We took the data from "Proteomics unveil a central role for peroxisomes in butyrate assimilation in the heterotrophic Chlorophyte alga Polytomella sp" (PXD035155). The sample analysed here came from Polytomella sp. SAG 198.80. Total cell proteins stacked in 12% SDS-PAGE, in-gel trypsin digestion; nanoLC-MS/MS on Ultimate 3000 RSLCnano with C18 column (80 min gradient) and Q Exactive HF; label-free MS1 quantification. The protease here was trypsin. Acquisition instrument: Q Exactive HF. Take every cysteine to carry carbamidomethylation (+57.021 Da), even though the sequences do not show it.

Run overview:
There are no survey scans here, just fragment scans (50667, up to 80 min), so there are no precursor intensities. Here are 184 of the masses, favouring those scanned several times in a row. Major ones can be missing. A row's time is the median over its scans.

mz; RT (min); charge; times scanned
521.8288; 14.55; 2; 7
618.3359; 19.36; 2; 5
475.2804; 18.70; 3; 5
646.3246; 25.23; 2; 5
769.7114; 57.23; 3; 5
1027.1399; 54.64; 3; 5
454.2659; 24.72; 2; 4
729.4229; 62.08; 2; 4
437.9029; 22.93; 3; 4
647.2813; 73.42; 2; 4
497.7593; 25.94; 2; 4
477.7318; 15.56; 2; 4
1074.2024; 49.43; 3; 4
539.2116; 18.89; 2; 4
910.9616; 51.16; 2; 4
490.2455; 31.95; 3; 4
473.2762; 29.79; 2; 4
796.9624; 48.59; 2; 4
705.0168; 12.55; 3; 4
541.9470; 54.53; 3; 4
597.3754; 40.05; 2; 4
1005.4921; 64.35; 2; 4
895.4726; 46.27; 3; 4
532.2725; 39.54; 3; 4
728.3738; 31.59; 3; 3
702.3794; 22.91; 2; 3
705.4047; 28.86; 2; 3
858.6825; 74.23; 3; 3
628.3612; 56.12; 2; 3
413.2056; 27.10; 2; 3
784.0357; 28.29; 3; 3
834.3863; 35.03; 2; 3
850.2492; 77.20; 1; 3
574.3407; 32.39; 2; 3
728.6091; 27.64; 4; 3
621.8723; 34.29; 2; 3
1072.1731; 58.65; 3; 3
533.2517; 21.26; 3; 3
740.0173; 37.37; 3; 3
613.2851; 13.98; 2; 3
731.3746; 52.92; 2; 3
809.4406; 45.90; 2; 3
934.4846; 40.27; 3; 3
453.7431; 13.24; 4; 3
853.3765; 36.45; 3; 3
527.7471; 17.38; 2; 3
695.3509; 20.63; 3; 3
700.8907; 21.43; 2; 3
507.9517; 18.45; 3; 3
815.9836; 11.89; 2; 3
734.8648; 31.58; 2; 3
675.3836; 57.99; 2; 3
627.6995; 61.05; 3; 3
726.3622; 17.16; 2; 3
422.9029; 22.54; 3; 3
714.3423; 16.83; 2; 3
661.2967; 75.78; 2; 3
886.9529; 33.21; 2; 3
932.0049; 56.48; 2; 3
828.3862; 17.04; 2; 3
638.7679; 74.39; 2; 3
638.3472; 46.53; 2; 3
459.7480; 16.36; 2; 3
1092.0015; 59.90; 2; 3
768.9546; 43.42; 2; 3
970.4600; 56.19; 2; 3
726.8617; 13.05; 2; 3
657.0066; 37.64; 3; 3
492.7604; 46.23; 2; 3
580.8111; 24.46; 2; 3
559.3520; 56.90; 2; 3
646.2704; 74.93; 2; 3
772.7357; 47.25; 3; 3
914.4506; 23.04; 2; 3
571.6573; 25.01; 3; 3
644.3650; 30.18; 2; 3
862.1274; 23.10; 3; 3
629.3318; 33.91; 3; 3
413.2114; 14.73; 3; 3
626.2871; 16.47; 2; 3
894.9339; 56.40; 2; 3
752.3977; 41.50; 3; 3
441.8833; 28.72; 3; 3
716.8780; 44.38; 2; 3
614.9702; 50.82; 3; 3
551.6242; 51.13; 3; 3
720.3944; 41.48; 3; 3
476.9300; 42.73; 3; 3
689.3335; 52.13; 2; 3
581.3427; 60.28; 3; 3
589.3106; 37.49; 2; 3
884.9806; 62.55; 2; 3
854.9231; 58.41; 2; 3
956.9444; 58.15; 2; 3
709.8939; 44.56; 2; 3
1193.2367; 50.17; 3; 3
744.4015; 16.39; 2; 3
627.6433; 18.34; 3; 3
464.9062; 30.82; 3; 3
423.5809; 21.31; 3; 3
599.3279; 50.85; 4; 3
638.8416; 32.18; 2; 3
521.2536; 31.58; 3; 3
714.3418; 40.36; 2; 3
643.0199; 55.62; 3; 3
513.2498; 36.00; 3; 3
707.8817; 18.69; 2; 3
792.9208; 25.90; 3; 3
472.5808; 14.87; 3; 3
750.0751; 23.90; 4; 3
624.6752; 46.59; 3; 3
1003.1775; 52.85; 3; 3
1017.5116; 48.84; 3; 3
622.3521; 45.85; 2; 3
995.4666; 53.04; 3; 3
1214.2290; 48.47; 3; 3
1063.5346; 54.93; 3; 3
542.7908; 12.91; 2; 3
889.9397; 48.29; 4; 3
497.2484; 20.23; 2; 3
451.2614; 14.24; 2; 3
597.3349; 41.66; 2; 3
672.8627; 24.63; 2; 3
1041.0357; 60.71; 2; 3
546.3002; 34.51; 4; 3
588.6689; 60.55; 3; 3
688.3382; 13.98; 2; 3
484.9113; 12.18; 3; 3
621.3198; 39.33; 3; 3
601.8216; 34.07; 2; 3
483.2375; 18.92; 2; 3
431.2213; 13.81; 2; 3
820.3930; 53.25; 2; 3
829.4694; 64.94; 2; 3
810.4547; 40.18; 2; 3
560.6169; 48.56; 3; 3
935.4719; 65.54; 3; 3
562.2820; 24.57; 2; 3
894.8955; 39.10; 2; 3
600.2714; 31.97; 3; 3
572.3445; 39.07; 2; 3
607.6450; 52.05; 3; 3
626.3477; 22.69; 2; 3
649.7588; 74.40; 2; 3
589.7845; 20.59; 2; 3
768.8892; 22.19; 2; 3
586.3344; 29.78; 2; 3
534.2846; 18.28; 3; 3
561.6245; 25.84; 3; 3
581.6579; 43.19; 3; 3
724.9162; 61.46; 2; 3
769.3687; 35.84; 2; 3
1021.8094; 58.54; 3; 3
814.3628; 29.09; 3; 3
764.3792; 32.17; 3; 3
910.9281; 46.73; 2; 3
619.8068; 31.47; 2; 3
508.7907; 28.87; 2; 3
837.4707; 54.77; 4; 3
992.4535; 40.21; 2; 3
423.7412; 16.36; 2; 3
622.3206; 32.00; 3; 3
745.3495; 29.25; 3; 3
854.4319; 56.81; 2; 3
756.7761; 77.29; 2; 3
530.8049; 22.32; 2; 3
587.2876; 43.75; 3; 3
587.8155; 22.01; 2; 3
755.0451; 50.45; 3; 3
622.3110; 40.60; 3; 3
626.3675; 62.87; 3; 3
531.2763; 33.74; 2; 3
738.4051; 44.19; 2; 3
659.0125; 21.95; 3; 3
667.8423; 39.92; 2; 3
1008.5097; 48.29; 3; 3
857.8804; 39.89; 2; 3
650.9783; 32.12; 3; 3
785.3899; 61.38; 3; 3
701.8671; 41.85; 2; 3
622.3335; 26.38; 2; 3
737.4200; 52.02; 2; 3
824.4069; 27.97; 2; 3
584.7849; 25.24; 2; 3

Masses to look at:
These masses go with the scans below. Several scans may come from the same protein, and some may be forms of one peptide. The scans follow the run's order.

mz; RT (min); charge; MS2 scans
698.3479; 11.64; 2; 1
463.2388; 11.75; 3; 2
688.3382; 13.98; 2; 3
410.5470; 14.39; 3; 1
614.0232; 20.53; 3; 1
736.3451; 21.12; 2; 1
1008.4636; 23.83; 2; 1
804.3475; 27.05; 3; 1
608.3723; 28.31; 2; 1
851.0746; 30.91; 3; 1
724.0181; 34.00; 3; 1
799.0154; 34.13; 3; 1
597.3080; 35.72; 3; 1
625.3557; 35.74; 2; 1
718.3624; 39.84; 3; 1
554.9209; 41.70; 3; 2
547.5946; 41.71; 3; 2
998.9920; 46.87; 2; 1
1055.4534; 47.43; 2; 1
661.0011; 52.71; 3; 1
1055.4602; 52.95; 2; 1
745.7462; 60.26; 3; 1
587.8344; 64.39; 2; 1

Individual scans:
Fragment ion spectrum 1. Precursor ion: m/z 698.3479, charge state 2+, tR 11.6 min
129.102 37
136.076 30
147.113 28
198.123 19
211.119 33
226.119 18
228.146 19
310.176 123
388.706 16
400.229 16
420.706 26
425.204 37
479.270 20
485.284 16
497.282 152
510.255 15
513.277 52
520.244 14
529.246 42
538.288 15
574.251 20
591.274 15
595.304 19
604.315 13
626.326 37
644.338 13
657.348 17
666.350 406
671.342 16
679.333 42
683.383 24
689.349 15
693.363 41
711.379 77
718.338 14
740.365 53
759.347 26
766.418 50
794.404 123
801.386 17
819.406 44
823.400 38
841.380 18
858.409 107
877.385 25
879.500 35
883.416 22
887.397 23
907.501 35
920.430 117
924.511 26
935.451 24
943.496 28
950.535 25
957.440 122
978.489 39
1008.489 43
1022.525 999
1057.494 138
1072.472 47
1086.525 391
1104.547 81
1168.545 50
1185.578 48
Peak labels: y1 +K (147.113), y2 +Y (310.176), y3 +D (425.204), y4 +L (538.288), y7 +PTM(ox) (883.416), y10 +PST (1168.545), b2 +AR (228.146), b5 +PST (513.277), b7 +PT (711.379), b8 +M(ox) (858.409), b10 +LD (1086.525), y1-H2O (129.102), b2-NH3 (211.119), b7-H2O (693.363), b8-NH3 (841.380), b8-H2O^2 (420.706), b9-CH4SO (907.501), b10-CH4SO (1022.525), a5 (485.284), a7 (683.383), p-CH4SO^2 (666.350), p-H2O^2 (689.349), PTM(ox)LD internal (574.251), imm. Y (136.076)
What it could be: {"ARPSTPTM(ox)LDYK": "99%"}

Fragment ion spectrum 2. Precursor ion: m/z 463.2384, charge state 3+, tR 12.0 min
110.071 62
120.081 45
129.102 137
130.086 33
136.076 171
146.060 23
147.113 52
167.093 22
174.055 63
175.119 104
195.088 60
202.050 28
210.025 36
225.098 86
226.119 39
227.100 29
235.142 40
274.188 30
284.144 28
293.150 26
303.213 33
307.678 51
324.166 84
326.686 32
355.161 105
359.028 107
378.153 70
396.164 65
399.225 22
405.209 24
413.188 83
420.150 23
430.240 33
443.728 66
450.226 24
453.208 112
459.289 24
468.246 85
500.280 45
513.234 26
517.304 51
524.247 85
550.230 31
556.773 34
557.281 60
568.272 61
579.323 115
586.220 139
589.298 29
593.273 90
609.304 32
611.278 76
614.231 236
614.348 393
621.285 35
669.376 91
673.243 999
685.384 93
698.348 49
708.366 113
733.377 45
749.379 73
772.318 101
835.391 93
Peak labels: y1 +K (147.113), y4 +QEL (517.304), y5 +P (614.348), y5^2 (307.678), y8^2 +ASY (468.246), b2 +SH (225.098), b3 +V (324.166), b4 +E (453.208), b5 +A (524.247), b6 +S (611.278), b11^2 (621.285), y1-H2O (129.102), y1-NH3 (130.086), b6-H2O (593.273), PQE internal (355.161), imm. H (110.071), imm. Y (136.076)
What it could be: {"SHVEASYPQELK": "90%"}

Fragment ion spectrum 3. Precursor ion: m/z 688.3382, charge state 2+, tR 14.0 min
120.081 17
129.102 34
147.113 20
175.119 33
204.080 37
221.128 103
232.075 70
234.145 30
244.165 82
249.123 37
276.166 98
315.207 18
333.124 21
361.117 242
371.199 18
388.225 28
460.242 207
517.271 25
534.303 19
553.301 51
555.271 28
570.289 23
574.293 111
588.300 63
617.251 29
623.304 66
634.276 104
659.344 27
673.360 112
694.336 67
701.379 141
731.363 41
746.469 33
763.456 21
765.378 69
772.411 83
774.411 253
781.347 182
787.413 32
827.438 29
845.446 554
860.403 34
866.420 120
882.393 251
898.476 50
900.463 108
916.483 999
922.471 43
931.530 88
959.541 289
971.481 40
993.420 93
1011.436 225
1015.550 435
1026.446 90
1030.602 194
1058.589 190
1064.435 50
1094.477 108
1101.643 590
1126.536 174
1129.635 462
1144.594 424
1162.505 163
Peak labels: y1 +R (175.119), y3 +NV (388.225), y4 +E (517.271), y5 +G (574.293), y6 +V (673.360), y7 +T (774.411), y8 +A (845.446), y9 +A (916.483), y10 +V (1015.550), y11 +E (1144.594), b2 +CA (232.075), b3 +E (361.117), y3-NH3 (371.199), y8-H2O (827.438), y9-H2O (898.476), a2 (204.080), a3 (333.124)
What it could be: {"CAEVAATVGENVR": "99%"}

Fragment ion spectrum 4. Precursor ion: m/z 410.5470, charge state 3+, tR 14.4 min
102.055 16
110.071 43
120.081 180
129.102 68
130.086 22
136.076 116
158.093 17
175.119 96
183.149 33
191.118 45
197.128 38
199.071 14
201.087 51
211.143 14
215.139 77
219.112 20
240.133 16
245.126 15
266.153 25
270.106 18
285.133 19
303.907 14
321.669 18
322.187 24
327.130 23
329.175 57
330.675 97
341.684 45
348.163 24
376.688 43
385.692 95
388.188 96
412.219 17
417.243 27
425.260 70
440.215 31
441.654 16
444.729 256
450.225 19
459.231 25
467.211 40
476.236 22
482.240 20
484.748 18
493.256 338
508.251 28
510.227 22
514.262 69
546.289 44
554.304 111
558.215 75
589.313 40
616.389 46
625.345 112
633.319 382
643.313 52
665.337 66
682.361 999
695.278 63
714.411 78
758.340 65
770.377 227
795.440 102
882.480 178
Peak labels: y1 +R (175.119), y3 +HI (425.260), y4 +E (554.304), y5 +A (625.345), y6 +G (682.361), y6^2 (341.684), y7 +I (795.440), y8 +S (882.480), b2 +FA (219.112), y1-NH3 (158.093), y6-NH3 (665.337), a2 (191.118), AE internal (201.087), imm. E (102.055), imm. H (110.071), imm. F (120.081)
What it could be: {"FAESIGAEHIR": "99%"}

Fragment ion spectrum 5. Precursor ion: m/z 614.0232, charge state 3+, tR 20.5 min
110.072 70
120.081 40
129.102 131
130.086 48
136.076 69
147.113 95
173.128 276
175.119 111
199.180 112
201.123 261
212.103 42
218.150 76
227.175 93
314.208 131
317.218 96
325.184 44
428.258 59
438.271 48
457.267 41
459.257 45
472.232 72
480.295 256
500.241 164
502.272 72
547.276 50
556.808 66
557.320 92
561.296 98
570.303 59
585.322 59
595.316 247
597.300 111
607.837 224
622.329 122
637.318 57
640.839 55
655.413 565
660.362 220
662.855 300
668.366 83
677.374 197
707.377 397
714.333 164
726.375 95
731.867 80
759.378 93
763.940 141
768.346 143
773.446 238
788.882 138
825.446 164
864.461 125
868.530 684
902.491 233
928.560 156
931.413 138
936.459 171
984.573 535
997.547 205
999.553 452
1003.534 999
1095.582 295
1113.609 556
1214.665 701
Peak labels: y1 +K (147.113), y2 +A (218.150), y3 +V (317.218), y7 (655.413), y11 (984.573), y12 +E (1113.609), y12^2 (557.320), y13 +T (1214.665), y13^2 (607.837), y15^2 +AQ (707.377), y16^2 +L (763.940), b2 +SL (201.123), b3 +L (314.208), b14^2 (677.374), y1-H2O (129.102), y1-NH3 (130.086), y14-H2O^2 (662.855), b14-H2O^2 (668.366), a2 (173.128), PAAVV internal (438.271)
What it could be: {"SLLLAQTEGSGKPAAVVAK": "99%"}

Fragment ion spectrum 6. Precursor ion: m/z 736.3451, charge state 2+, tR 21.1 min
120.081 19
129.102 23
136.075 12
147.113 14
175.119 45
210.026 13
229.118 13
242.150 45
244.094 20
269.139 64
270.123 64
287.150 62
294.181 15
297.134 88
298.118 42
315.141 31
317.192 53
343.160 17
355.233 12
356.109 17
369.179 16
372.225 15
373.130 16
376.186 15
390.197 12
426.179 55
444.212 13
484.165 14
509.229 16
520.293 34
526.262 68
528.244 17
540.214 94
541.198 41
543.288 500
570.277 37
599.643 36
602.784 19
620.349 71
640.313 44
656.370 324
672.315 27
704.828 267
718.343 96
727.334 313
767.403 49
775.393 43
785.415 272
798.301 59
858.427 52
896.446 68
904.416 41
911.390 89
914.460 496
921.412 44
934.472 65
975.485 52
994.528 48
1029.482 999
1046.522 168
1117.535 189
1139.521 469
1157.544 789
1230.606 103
Peak labels: y1 +R (175.119), y3 +AA (317.192), y5 +PE (543.288), y6 +L (656.370), y7 +E (785.415), y8 +E (914.460), y9 +D (1029.482), y10 +Q (1157.544), y11^2 +W (672.315), b2 +QW (315.141), y5-NH3 (526.262), y7-H2O (767.403), y8-H2O (896.446), y10-H2O (1139.521), y10-H2O^2 (570.277), b2-H2O (297.134), b2-NH3 (298.118), b3-NH3 (426.179), b4-H2O (540.214), b4-NH3 (541.198), b6-H2O (798.301), b7-H2O (911.390), a2 (287.150), p-H2O^2 (727.334), QD internal (244.094), PEAA internal (369.179)
What it could be: {"QWQDEELPEAAR": "99%"}

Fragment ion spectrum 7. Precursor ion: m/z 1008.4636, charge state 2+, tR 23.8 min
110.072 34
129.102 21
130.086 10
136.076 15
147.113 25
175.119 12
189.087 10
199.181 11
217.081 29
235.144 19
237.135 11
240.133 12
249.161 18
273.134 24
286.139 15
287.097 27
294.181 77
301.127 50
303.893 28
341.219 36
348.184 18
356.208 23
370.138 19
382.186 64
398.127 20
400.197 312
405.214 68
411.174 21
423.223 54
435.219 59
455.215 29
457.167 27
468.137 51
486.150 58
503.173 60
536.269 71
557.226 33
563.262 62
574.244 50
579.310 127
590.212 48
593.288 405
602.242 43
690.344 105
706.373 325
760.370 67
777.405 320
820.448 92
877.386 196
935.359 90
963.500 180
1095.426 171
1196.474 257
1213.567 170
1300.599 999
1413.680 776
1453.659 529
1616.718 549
Peak labels: none made
What it could be: no peptide assigned

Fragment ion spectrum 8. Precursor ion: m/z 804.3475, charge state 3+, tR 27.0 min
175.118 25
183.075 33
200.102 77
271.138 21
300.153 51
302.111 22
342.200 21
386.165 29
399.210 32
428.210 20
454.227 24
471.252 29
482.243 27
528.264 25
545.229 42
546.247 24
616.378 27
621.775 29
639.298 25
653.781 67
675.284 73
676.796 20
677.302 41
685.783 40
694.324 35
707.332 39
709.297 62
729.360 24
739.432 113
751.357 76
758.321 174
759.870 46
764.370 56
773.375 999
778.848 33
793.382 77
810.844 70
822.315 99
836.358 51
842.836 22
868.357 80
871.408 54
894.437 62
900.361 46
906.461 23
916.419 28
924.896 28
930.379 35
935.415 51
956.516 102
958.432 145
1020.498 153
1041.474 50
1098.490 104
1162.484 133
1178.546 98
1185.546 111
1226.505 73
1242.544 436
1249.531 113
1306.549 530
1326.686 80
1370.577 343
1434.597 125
Peak labels: y1 +R (175.118), y3 +SH (399.210), y4 +M(ox) (546.247), y5 +E (675.284), y10 (1226.505), y12 +GS (1370.577), y12^2 (685.783), y14^2 +WQ (842.836), y15^2 +D (900.361), b2 +AQ (200.102), b3 +A (271.138), b4 +D (386.165), b9 (1041.474), b11 +GS (1185.546), b12 +G (1242.544), y4-CH4SO (482.243), y10-CH4SO (1162.484), y12-CH4SO (1306.549), y13-CH4SO (1434.597), y14-CH4SO^2 (810.844), y15-CH4SO^2 (868.357), b2-NH3 (183.075)
What it could be: {"AQADLIDWQGSGMSIM(diox)EM(ox)SHR": "45%", "AQADLIDWQGSGM(ox)SIMEM(diox)SHR": "25%", "AQADLIDWQGSGM(ox)SIM(diox)EMSHR": "15%"}
These differ only in where the modification sits.

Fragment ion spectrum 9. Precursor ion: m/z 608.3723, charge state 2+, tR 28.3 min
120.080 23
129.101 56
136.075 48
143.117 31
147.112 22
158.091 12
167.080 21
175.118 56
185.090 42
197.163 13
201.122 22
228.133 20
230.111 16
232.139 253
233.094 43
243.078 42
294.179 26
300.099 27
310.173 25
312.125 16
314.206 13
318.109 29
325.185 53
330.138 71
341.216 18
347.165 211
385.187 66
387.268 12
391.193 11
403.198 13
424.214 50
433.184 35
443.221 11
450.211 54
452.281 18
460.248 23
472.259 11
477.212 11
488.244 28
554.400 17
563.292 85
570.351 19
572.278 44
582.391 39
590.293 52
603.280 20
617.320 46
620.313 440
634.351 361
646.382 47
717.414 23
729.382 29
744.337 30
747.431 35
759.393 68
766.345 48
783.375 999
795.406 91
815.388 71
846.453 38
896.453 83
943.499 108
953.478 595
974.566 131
Peak labels: y1 +K (147.112), y2 +Y (310.173), y3 +N (424.214), y5 +PL (634.351), y6 +I (747.431), y8 +LN (974.566), b5 (582.391), y1-H2O (129.101), y5-NH3 (617.320), b4-NH3 (452.281), a5 (554.400), imm. Y (136.075)
What it could be: {"KLLNIPLNYK": "99%"}

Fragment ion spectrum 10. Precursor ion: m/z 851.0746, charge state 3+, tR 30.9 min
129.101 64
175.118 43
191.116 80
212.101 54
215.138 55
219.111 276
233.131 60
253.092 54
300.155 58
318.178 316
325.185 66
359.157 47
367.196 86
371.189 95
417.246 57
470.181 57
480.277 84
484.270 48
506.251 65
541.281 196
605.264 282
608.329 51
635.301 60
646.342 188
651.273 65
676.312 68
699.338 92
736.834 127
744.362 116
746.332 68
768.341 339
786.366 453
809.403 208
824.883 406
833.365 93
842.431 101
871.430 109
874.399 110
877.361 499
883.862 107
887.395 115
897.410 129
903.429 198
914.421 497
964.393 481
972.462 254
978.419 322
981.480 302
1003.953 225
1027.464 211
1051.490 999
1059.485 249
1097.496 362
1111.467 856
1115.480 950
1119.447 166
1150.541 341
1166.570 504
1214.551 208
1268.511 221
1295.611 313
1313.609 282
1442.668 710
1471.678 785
Peak labels: y1 +R (175.118), y5 (605.264), y6 +A (676.312), y9 +QSS (978.419), y10 +H (1115.480), y11 +V (1214.551), y14^2 +GTY (768.341), y15^2 +I (824.883), y19^2 (1003.953), b2 +AF (219.111), b3 +V (318.178), b4 +V (417.246), y7-CH4SO (699.338), y9-CH4SO (914.421), y12-CH4SO (1313.609), y14-CH4SO (1471.678), y20-NH3^2 (1059.485), b8-H2O (786.366), b16-H2O^2 (842.431), a2 (191.116)
What it could be: {"AFVVQSDGVIGTYVHQSSAPEM(ox)GR": "99%"}

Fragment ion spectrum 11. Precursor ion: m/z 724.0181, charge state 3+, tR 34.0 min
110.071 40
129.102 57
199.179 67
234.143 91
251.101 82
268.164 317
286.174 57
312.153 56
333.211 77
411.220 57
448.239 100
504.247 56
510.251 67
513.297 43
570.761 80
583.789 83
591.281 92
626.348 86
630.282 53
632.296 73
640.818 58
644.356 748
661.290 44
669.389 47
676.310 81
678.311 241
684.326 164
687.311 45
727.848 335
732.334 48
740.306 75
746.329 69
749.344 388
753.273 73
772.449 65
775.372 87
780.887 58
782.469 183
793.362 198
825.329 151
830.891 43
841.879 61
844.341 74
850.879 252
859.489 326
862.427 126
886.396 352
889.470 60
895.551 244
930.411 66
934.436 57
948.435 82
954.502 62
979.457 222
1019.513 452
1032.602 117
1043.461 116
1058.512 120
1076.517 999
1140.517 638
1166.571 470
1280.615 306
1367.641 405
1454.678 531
Peak labels: y2 +SK (234.143), y3 +V (333.211), y4 +D (448.239), y6 +PV (644.356), y7 +K (772.449), y8 +S (859.489), y9 +C (1019.513), y9^2 (510.251), y10 +F (1166.571), y10^2 (583.789), y11 +N (1280.615), y11^2 (640.818), y12 +S (1367.641), y12^2 (684.326), y13 +S (1454.678), y13^2 (727.848), y14^2 +M (793.362), y15^2 +D (850.879), y16^2 +A (886.396), b3 +ATL (286.174), y1-H2O (129.102), y6-H2O (626.348), y11-NH3^2 (632.296), y15-H2O^2 (841.879), y17-NH3^2 (934.436), b3-H2O (268.164), PVD internal (312.153), PVDV internal (411.220)
What it could be: {"ATLIADMSSNFCSKPVDVSK": "99%"}

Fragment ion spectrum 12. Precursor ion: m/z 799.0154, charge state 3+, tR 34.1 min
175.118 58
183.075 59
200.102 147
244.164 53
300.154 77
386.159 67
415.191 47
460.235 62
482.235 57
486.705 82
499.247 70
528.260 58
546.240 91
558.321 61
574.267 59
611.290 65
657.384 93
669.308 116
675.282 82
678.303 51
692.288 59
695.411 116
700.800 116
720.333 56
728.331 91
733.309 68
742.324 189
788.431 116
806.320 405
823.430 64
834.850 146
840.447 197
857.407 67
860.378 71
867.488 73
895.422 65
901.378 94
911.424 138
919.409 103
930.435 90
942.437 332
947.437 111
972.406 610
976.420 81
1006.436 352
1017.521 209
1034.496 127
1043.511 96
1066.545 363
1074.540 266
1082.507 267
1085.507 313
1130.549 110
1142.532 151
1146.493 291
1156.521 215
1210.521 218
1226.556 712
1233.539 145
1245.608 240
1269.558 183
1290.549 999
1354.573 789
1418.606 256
Peak labels: y1 +R (175.118), y4 +M(ox)SH (546.240), y5 +E (675.282), y6 +M (806.320), y7 +I (919.409), y8 +S (1006.436), y14^2 (834.850), b2 +AQ (200.102), b4 +AD (386.159), b5 +L (499.247), y5-CH4SO (611.290), y6-CH4SO (742.324), y7-H2O (901.378), y8-CH4SO (942.437), y10-CH4SO (1146.493), y12-CH4SO (1290.549), y13-CH4SO (1418.606), b2-NH3 (183.075), b8-H2O (895.422), ADL internal (300.154), IDW internal (415.191)
What it could be: {"AQADLIDWQGSGM(ox)SIMEM(ox)SHR": "99%"}

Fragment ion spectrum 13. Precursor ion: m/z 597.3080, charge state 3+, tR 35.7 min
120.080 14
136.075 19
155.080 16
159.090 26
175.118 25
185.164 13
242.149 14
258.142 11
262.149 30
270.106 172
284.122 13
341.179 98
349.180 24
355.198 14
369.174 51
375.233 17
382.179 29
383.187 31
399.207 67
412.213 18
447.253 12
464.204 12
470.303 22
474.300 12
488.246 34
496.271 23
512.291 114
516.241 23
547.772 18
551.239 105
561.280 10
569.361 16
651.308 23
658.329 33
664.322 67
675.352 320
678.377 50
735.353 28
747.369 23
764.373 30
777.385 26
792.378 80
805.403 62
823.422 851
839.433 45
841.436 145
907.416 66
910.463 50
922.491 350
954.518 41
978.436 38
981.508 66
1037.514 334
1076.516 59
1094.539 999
Peak labels: y1 +R (175.118), y2 +S (262.149), y3 +S (349.180), y4 +D (464.204), y5 +S (551.239), y6 +I (664.322), y7 +A (735.353), y8 +G (792.378), y9 +D (907.416), y10 +A (978.436), b6 (569.361), y13-H2O^2 (651.308), a2 (185.164)
What it could be: {"IVSAVVLEADGAISDSSR isolated at M+1": "90%"}

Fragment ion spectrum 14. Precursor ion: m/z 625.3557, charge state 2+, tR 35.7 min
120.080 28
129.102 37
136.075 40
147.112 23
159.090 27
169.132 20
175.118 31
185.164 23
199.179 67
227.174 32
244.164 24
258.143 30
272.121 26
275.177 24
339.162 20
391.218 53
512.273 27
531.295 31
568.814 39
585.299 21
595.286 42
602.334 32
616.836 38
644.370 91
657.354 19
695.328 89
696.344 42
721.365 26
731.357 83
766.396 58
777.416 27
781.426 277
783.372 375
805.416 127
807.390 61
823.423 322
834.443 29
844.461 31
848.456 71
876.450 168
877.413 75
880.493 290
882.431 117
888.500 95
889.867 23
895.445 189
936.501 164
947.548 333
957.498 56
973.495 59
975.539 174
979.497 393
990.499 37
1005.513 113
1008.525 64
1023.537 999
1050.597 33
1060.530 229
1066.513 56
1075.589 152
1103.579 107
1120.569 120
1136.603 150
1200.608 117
Peak labels: y1 +K (147.112), y7 (766.396), y8 +G (823.423), y9 +L (936.501), y10 +S (1023.537), y10^2 (512.273), y11^2 +L (568.814), b2 +LL (227.174), b10 (975.539), y1-H2O (129.102), y2-NH3 (258.143), y8-H2O (805.416), a2 (199.179), a10 (947.548), p-NH3^2 (616.836)
What it could be: {"LLSLGGLEAVQK + a sodium ion in place of a proton (+21.982 Da) (site open)": "90%"}

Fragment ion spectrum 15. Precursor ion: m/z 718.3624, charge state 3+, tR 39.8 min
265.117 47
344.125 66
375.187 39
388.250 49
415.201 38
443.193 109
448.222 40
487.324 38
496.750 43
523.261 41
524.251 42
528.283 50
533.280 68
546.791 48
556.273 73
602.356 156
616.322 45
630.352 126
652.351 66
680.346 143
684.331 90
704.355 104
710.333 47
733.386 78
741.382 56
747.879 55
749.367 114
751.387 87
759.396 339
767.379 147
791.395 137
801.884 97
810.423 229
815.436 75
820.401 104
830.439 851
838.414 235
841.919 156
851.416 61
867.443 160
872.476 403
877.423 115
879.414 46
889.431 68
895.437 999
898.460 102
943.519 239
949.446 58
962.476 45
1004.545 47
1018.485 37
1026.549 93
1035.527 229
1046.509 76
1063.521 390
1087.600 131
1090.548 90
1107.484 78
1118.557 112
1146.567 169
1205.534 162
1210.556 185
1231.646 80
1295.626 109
Peak labels: y3 +LQK (388.250), y4 +V (487.324), y6 +MD (733.386), y7 +P (830.439), y8 +L (943.519), y9 +M(ox) (1090.548), y17^2 (949.446), b4 (533.280), b5 +F (680.346), b6 +S (767.379), b7 +A (838.414), b8 +G (895.437), b8^2 (448.222), b9^2 +P (496.750), b10 +A (1063.521), b11 +M(ox) (1210.556), b6-H2O (749.367), b6-H2O^2 (375.187), b7-H2O (820.401), b8-H2O (877.423), b10-NH3 (1046.509), b10-H2O^2 (523.261), b11-CH4SO (1146.567), a5 (652.351), a7 (810.423), a8 (867.443), a10 (1035.527), PMD internal (344.125), PMDV internal (443.193), PMDVL internal (556.273), PMDVLQ internal (684.331)
What it could be: {"RVYNFSAGPAM(ox)LPMDVLQK": "99%"}

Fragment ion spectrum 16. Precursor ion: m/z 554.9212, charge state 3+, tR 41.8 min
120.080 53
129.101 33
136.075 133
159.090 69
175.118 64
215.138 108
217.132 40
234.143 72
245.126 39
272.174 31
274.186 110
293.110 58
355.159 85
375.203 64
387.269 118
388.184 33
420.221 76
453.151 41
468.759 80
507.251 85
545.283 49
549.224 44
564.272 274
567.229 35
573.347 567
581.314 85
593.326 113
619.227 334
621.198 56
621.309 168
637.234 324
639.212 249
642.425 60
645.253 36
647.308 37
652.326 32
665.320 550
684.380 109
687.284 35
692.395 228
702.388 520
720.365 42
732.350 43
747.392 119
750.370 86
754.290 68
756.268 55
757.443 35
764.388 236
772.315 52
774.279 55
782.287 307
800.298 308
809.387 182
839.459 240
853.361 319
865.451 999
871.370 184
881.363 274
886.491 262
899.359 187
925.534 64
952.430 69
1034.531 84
Peak labels: y2 +SK (234.143), y3 +W (420.221), y4 +S (507.251), y5 +G (564.272), y6 +T (665.320), y7 +V (764.388), b6 (637.234), b7 +Y (800.298), b8 +V (899.359), y1-H2O (129.101), y4-H2O^2 (245.126), y6-H2O (647.308), b6-H2O (619.227), b7-H2O (782.287), b8-H2O (881.363), a8 (871.370), imm. Y (136.075), imm. W (159.090)
What it could be: {"EGDVVDYVVTGSWSK and a sodium ion in place of a proton (+21.982 Da), position not fixed by the fragments": "90%"}

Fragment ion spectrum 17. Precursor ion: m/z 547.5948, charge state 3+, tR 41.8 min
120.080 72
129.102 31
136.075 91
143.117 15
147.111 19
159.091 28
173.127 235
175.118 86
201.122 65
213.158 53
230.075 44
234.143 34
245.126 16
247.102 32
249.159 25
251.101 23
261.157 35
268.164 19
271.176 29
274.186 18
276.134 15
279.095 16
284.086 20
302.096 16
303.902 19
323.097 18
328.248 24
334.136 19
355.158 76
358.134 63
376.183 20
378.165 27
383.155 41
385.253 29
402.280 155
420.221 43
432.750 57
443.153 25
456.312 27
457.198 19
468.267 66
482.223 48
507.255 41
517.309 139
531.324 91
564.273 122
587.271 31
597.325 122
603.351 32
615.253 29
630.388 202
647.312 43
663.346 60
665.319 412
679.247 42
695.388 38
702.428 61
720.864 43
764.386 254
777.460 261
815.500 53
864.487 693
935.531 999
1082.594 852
Against scan 16, this peptide measures about 21.98 Da lighter. Recurring here: scan 16's y2, y3, y4, y5, y6 and y7. Shifted by that mass: that scan's b6 to 615.253.
Peak labels: y1 +K (147.111), y2 +S (234.143), y3 +W (420.221), y4 +S (507.255), y5 +G (564.273), y6 +T (665.319), y7 +V (764.386), b3 +EGD (302.096), b6 +VVD (615.253), y1-H2O (129.102), y4-H2O^2 (245.126), y6-H2O (647.312), b3-H2O (284.086), b4-H2O (383.155), b5-H2O (482.223), imm. Y (136.075), imm. W (159.091)
What it could be: {"EGDVVDYVVTGSWSK": "99%"}

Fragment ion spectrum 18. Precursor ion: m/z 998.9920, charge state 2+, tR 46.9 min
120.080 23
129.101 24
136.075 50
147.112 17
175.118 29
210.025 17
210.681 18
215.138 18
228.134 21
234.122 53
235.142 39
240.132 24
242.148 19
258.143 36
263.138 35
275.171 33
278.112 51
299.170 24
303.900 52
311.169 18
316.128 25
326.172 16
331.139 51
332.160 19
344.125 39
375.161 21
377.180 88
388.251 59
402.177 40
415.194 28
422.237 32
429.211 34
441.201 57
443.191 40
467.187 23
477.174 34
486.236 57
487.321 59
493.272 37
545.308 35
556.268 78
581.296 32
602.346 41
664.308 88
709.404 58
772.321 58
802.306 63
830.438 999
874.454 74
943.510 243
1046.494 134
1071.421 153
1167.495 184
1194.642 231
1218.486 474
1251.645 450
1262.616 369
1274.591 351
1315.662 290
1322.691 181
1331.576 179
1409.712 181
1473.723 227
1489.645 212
Relative to scan 15, this peptide measures about 156.10 Da lighter. Shared peaks include that scan's y3, y4, y7 and y8. Moved by the same mass: scan 15's b4 to 377.180 (b3 here).
Peak labels: y1 +K (147.112), y2 +Q (275.171), y3 +L (388.251), y4 +V (487.321), y5 +D (602.346), y7 +PM (830.438), y8 +L (943.510), y10^2 +AM(ox) (581.296), y12 +GP (1315.662), y14 +SA (1473.723), b2 +VY (263.138), b3 +N (377.180), y1-H2O (129.101), y2-NH3 (258.143), y11-CH4SO (1194.642), b6-H2O (664.308), a2 (235.142), PAM(ox) internal (316.128), AM(ox)L internal (332.160), PMD internal (344.125), PAM(ox)L internal (429.211), PMDV internal (443.191), imm. F (120.080), imm. Y (136.075)
What it could be: {"VYNFSAGPAM(ox)LPMDVLQK": "99%"}

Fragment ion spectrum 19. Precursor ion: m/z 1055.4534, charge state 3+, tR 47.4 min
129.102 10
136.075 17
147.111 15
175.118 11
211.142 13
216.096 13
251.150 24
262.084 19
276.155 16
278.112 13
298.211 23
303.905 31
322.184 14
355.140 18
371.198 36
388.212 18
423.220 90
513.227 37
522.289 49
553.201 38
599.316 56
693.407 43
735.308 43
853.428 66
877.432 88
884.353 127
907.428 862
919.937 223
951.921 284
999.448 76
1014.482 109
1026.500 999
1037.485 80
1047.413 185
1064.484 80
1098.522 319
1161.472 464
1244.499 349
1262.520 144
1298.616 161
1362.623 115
Peak labels: y1 +K (147.111), y2 +E (276.155), y3 +F (423.220), y4 +V (522.289), y8 (999.448), y11 +SIY (1362.623), y15^2 (951.921), b2 +IH (251.150), b3 +A (322.184), b8 (884.353), b9 +Y (1047.413), b10 +N (1161.472), b11 +T (1262.520), y1-H2O (129.102), y9-CH4SO (1098.522), b7-H2O (735.308), b11-H2O (1244.499), PPC internal (355.140), imm. Y (136.075)
What it could be: {"IHADNDSMYNTPPCWSIYM(ox)CGLVFEK": "90%"}

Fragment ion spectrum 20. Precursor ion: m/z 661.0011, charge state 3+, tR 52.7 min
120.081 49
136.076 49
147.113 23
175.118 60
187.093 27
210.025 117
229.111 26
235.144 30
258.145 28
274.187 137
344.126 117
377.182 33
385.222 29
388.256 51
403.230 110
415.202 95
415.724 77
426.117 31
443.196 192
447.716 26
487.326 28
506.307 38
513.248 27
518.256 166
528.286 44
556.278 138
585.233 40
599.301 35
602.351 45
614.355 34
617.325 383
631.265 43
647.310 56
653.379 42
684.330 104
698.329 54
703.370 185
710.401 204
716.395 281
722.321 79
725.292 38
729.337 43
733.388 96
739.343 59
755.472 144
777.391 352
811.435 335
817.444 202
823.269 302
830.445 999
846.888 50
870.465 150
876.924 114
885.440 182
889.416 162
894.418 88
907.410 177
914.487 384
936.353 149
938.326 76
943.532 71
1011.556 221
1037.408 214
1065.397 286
Against scan 18, this peptide measures about 15.99 Da lighter. The peaks in common include scan 18's b3, y1, y3, y4, y5, y7 and y8.
Peak labels: y1 +K (147.113), y3 +LQ (388.256), y4 +V (487.326), y5 +D (602.351), y6 +M (733.388), y7 +P (830.445), y7^2 (415.724), y8 +L (943.532), b3 +VYN (377.182), b7 (739.343), y2-NH3 (258.145), b7-NH3 (722.321), b9-H2O (889.416), a2 (235.144), PMD internal (344.126), PMDV internal (443.196), PMDVL internal (556.278), imm. F (120.081), imm. Y (136.076)
What it could be: {"VYNFSAGPAMLPMDVLQK": "99%"}

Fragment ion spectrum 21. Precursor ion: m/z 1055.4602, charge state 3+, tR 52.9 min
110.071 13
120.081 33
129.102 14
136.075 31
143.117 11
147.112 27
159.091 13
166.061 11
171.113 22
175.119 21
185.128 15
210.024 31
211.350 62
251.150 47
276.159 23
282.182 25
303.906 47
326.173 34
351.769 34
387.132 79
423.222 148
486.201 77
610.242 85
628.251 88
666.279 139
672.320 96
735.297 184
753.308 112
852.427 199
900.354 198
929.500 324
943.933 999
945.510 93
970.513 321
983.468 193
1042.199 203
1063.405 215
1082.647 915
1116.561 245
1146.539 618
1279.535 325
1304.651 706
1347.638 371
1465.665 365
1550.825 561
The same precursor as scan 19, but 6 min later. A modification may sit on another residue here, which would move the fragments between the two sites. The peaks in common include that scan's b2, y1, y2 and y3.
Peak labels: y1 +K (147.112), y2 +E (276.159), y3 +F (423.222), y7 (852.427), y8 +M (983.468), y9 +Y (1146.539), y15^2 (943.933), b2 +IH (251.150), b6 (666.279), b7 +S (753.308), b8 +M(ox) (900.354), b9 +Y (1063.405), y1-H2O (129.102), b7-H2O (735.297), PPCWS internal (628.251), imm. H (110.071), imm. F (120.081), imm. Y (136.075), imm. W (159.091)
What it could be: {"IHADNDSM(ox)YNTPPCWSIYMCGLVFEK": "90%"}

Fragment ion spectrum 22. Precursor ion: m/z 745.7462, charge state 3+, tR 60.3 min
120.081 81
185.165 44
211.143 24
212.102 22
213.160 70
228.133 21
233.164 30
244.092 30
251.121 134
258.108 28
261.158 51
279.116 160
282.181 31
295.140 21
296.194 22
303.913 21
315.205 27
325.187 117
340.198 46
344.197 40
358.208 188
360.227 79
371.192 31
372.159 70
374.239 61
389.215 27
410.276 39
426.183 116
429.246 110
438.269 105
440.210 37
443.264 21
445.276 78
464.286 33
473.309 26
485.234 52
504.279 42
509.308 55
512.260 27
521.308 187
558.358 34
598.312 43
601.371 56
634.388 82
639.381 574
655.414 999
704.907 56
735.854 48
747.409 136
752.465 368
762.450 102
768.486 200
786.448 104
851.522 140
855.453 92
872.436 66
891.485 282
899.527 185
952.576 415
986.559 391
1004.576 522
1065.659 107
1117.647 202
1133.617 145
Peak labels: y4 (445.276), y5 +L (558.358), y6 +P (655.414), y7 +I (768.486), y8 +M (899.527), y9 +S (986.559), y10 +F (1133.617), b2 +VL (213.160), b3 +F (360.227), b4 +L (473.309), b5 +Q (601.371), b8 +GGA (786.448), a2 (185.165), PLN internal (325.187), FLQ internal (389.215), IPLN internal (438.269), PLNLA internal (509.308), imm. F (120.081)
What it could be: {"VLFLQGGASTQFSMIPLNLAK": "99%"}
Probable co-eluting peptide: DKGPSIAEADVAAAAALLQSSERPLFVAGK, charge 4, m/z 746.40; its peaks: y4 (374.239), b5 (485.234), y5 (521.308), y6 (634.388)

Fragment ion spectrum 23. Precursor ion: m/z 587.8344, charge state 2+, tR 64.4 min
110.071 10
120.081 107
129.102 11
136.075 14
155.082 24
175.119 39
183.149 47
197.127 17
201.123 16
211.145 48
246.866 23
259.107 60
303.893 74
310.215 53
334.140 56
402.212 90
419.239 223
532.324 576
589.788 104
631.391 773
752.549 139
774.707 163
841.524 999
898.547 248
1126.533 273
Peak labels: y1 +R (175.119), y3 +PF (419.239), y4 +L (532.324), y5 +V (631.391), y7 +PL (841.524), y8 +G (898.547), b3 +(ac)-SFG (334.140), y3-NH3 (402.212), b2-H2O (259.107), GP internal (155.082), PL-CO internal (183.149), PL internal (211.145), imm. F (120.081)
What it could be: {"(ac)-SFGPLVLPFR": "99%"}

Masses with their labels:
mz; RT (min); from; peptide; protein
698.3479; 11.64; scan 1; ARPSTPTM(ox)LDYK; Phosphoserine aminotransferase (A0A7S0VRF6)
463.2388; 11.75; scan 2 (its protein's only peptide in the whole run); SHVEASYPQELK; Uncharacterized protein (A0A7S0UU72) (rests on one peptide)
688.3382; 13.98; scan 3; CAEVAATVGENVR; EFTS
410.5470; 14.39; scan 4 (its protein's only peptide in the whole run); FAESIGAEHIR; Uncharacterized protein (A0A7S0YD33) (rests on one peptide)
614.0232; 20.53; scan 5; SLLLAQTEGSGKPAAVVAK; EFTS
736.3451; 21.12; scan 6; QWQDEELPEAAR; Uncharacterized protein (A0A7S0UTY0)
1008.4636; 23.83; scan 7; unknown; -
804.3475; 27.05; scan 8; AQADLIDWQGSGMSIM(diox)EM(ox)SHR (site uncertain); Phosphoserine aminotransferase (A0A7S0VRF6)
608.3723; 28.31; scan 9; KLLNIPLNYK; Phosphoserine aminotransferase (A0A7S0VRF6)
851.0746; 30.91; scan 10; AFVVQSDGVIGTYVHQSSAPEM(ox)GR; EFTS
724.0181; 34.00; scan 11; ATLIADMSSNFCSKPVDVSK; Phosphoserine aminotransferase (A0A7S0VRF6)
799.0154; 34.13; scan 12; AQADLIDWQGSGM(ox)SIMEM(ox)SHR; Phosphoserine aminotransferase (A0A7S0VRF6)
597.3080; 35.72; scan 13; IVSAVVLEADGAISDSSR isolated at M+1; EFTS
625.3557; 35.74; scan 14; LLSLGGLEAVQK + a sodium ion in place of a proton (+21.982 Da) (site open); Phosphoserine aminotransferase (A0A7S0VRF6)
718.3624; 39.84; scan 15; RVYNFSAGPAM(ox)LPMDVLQK; Phosphoserine aminotransferase (A0A7S0VRF6)
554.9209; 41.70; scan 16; EGDVVDYVVTGSWSK, carrying a sodium ion in place of a proton (+21.982 Da) at an undetermined site; Phosphoserine aminotransferase (A0A7S0VRF6)
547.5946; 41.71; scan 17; EGDVVDYVVTGSWSK; Phosphoserine aminotransferase (A0A7S0VRF6)
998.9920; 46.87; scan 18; VYNFSAGPAM(ox)LPMDVLQK; Phosphoserine aminotransferase (A0A7S0VRF6)
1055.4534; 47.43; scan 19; IHADNDSMYNTPPCWSIYM(ox)CGLVFEK; Phosphoserine aminotransferase (A0A7S0VRF6)
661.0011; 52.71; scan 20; VYNFSAGPAMLPMDVLQK; Phosphoserine aminotransferase (A0A7S0VRF6)
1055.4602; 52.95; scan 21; IHADNDSM(ox)YNTPPCWSIYMCGLVFEK; Phosphoserine aminotransferase (A0A7S0VRF6)
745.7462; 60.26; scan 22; VLFLQGGASTQFSMIPLNLAK; Phosphoserine aminotransferase (A0A7S0VRF6)
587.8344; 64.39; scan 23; (ac)-SFGPLVLPFR; Uncharacterized protein (A0A7S0UTY0)

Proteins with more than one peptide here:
- Scans 1, 8, 9, 11, 12, 14, 15, 16, 17, 18, 19, 20, 21 and 22: 10 peptides of Phosphoserine aminotransferase (PPAR00522_LOCUS22059, A0A7S0VRF6, Polytomella parva). These scans cover residues 37-76, 93-138, 197-216 and 246-295 of its 392 residues.
- Scans 3, 5, 10 and 13: 4 peptides of Elongation factor Ts, mitochondrial (EFTS, A0A7S0UP34, Polytomella parva). These scans cover residues 164-176, 180-221 and 258-276 of its 354 residues.
- Scans 6 and 23: 2 peptides of Uncharacterized protein (PPAR00522_LOCUS8261, A0A7S0UTY0, Polytomella parva). These scans cover residues 2-11 and 229-240 of its 329 residues.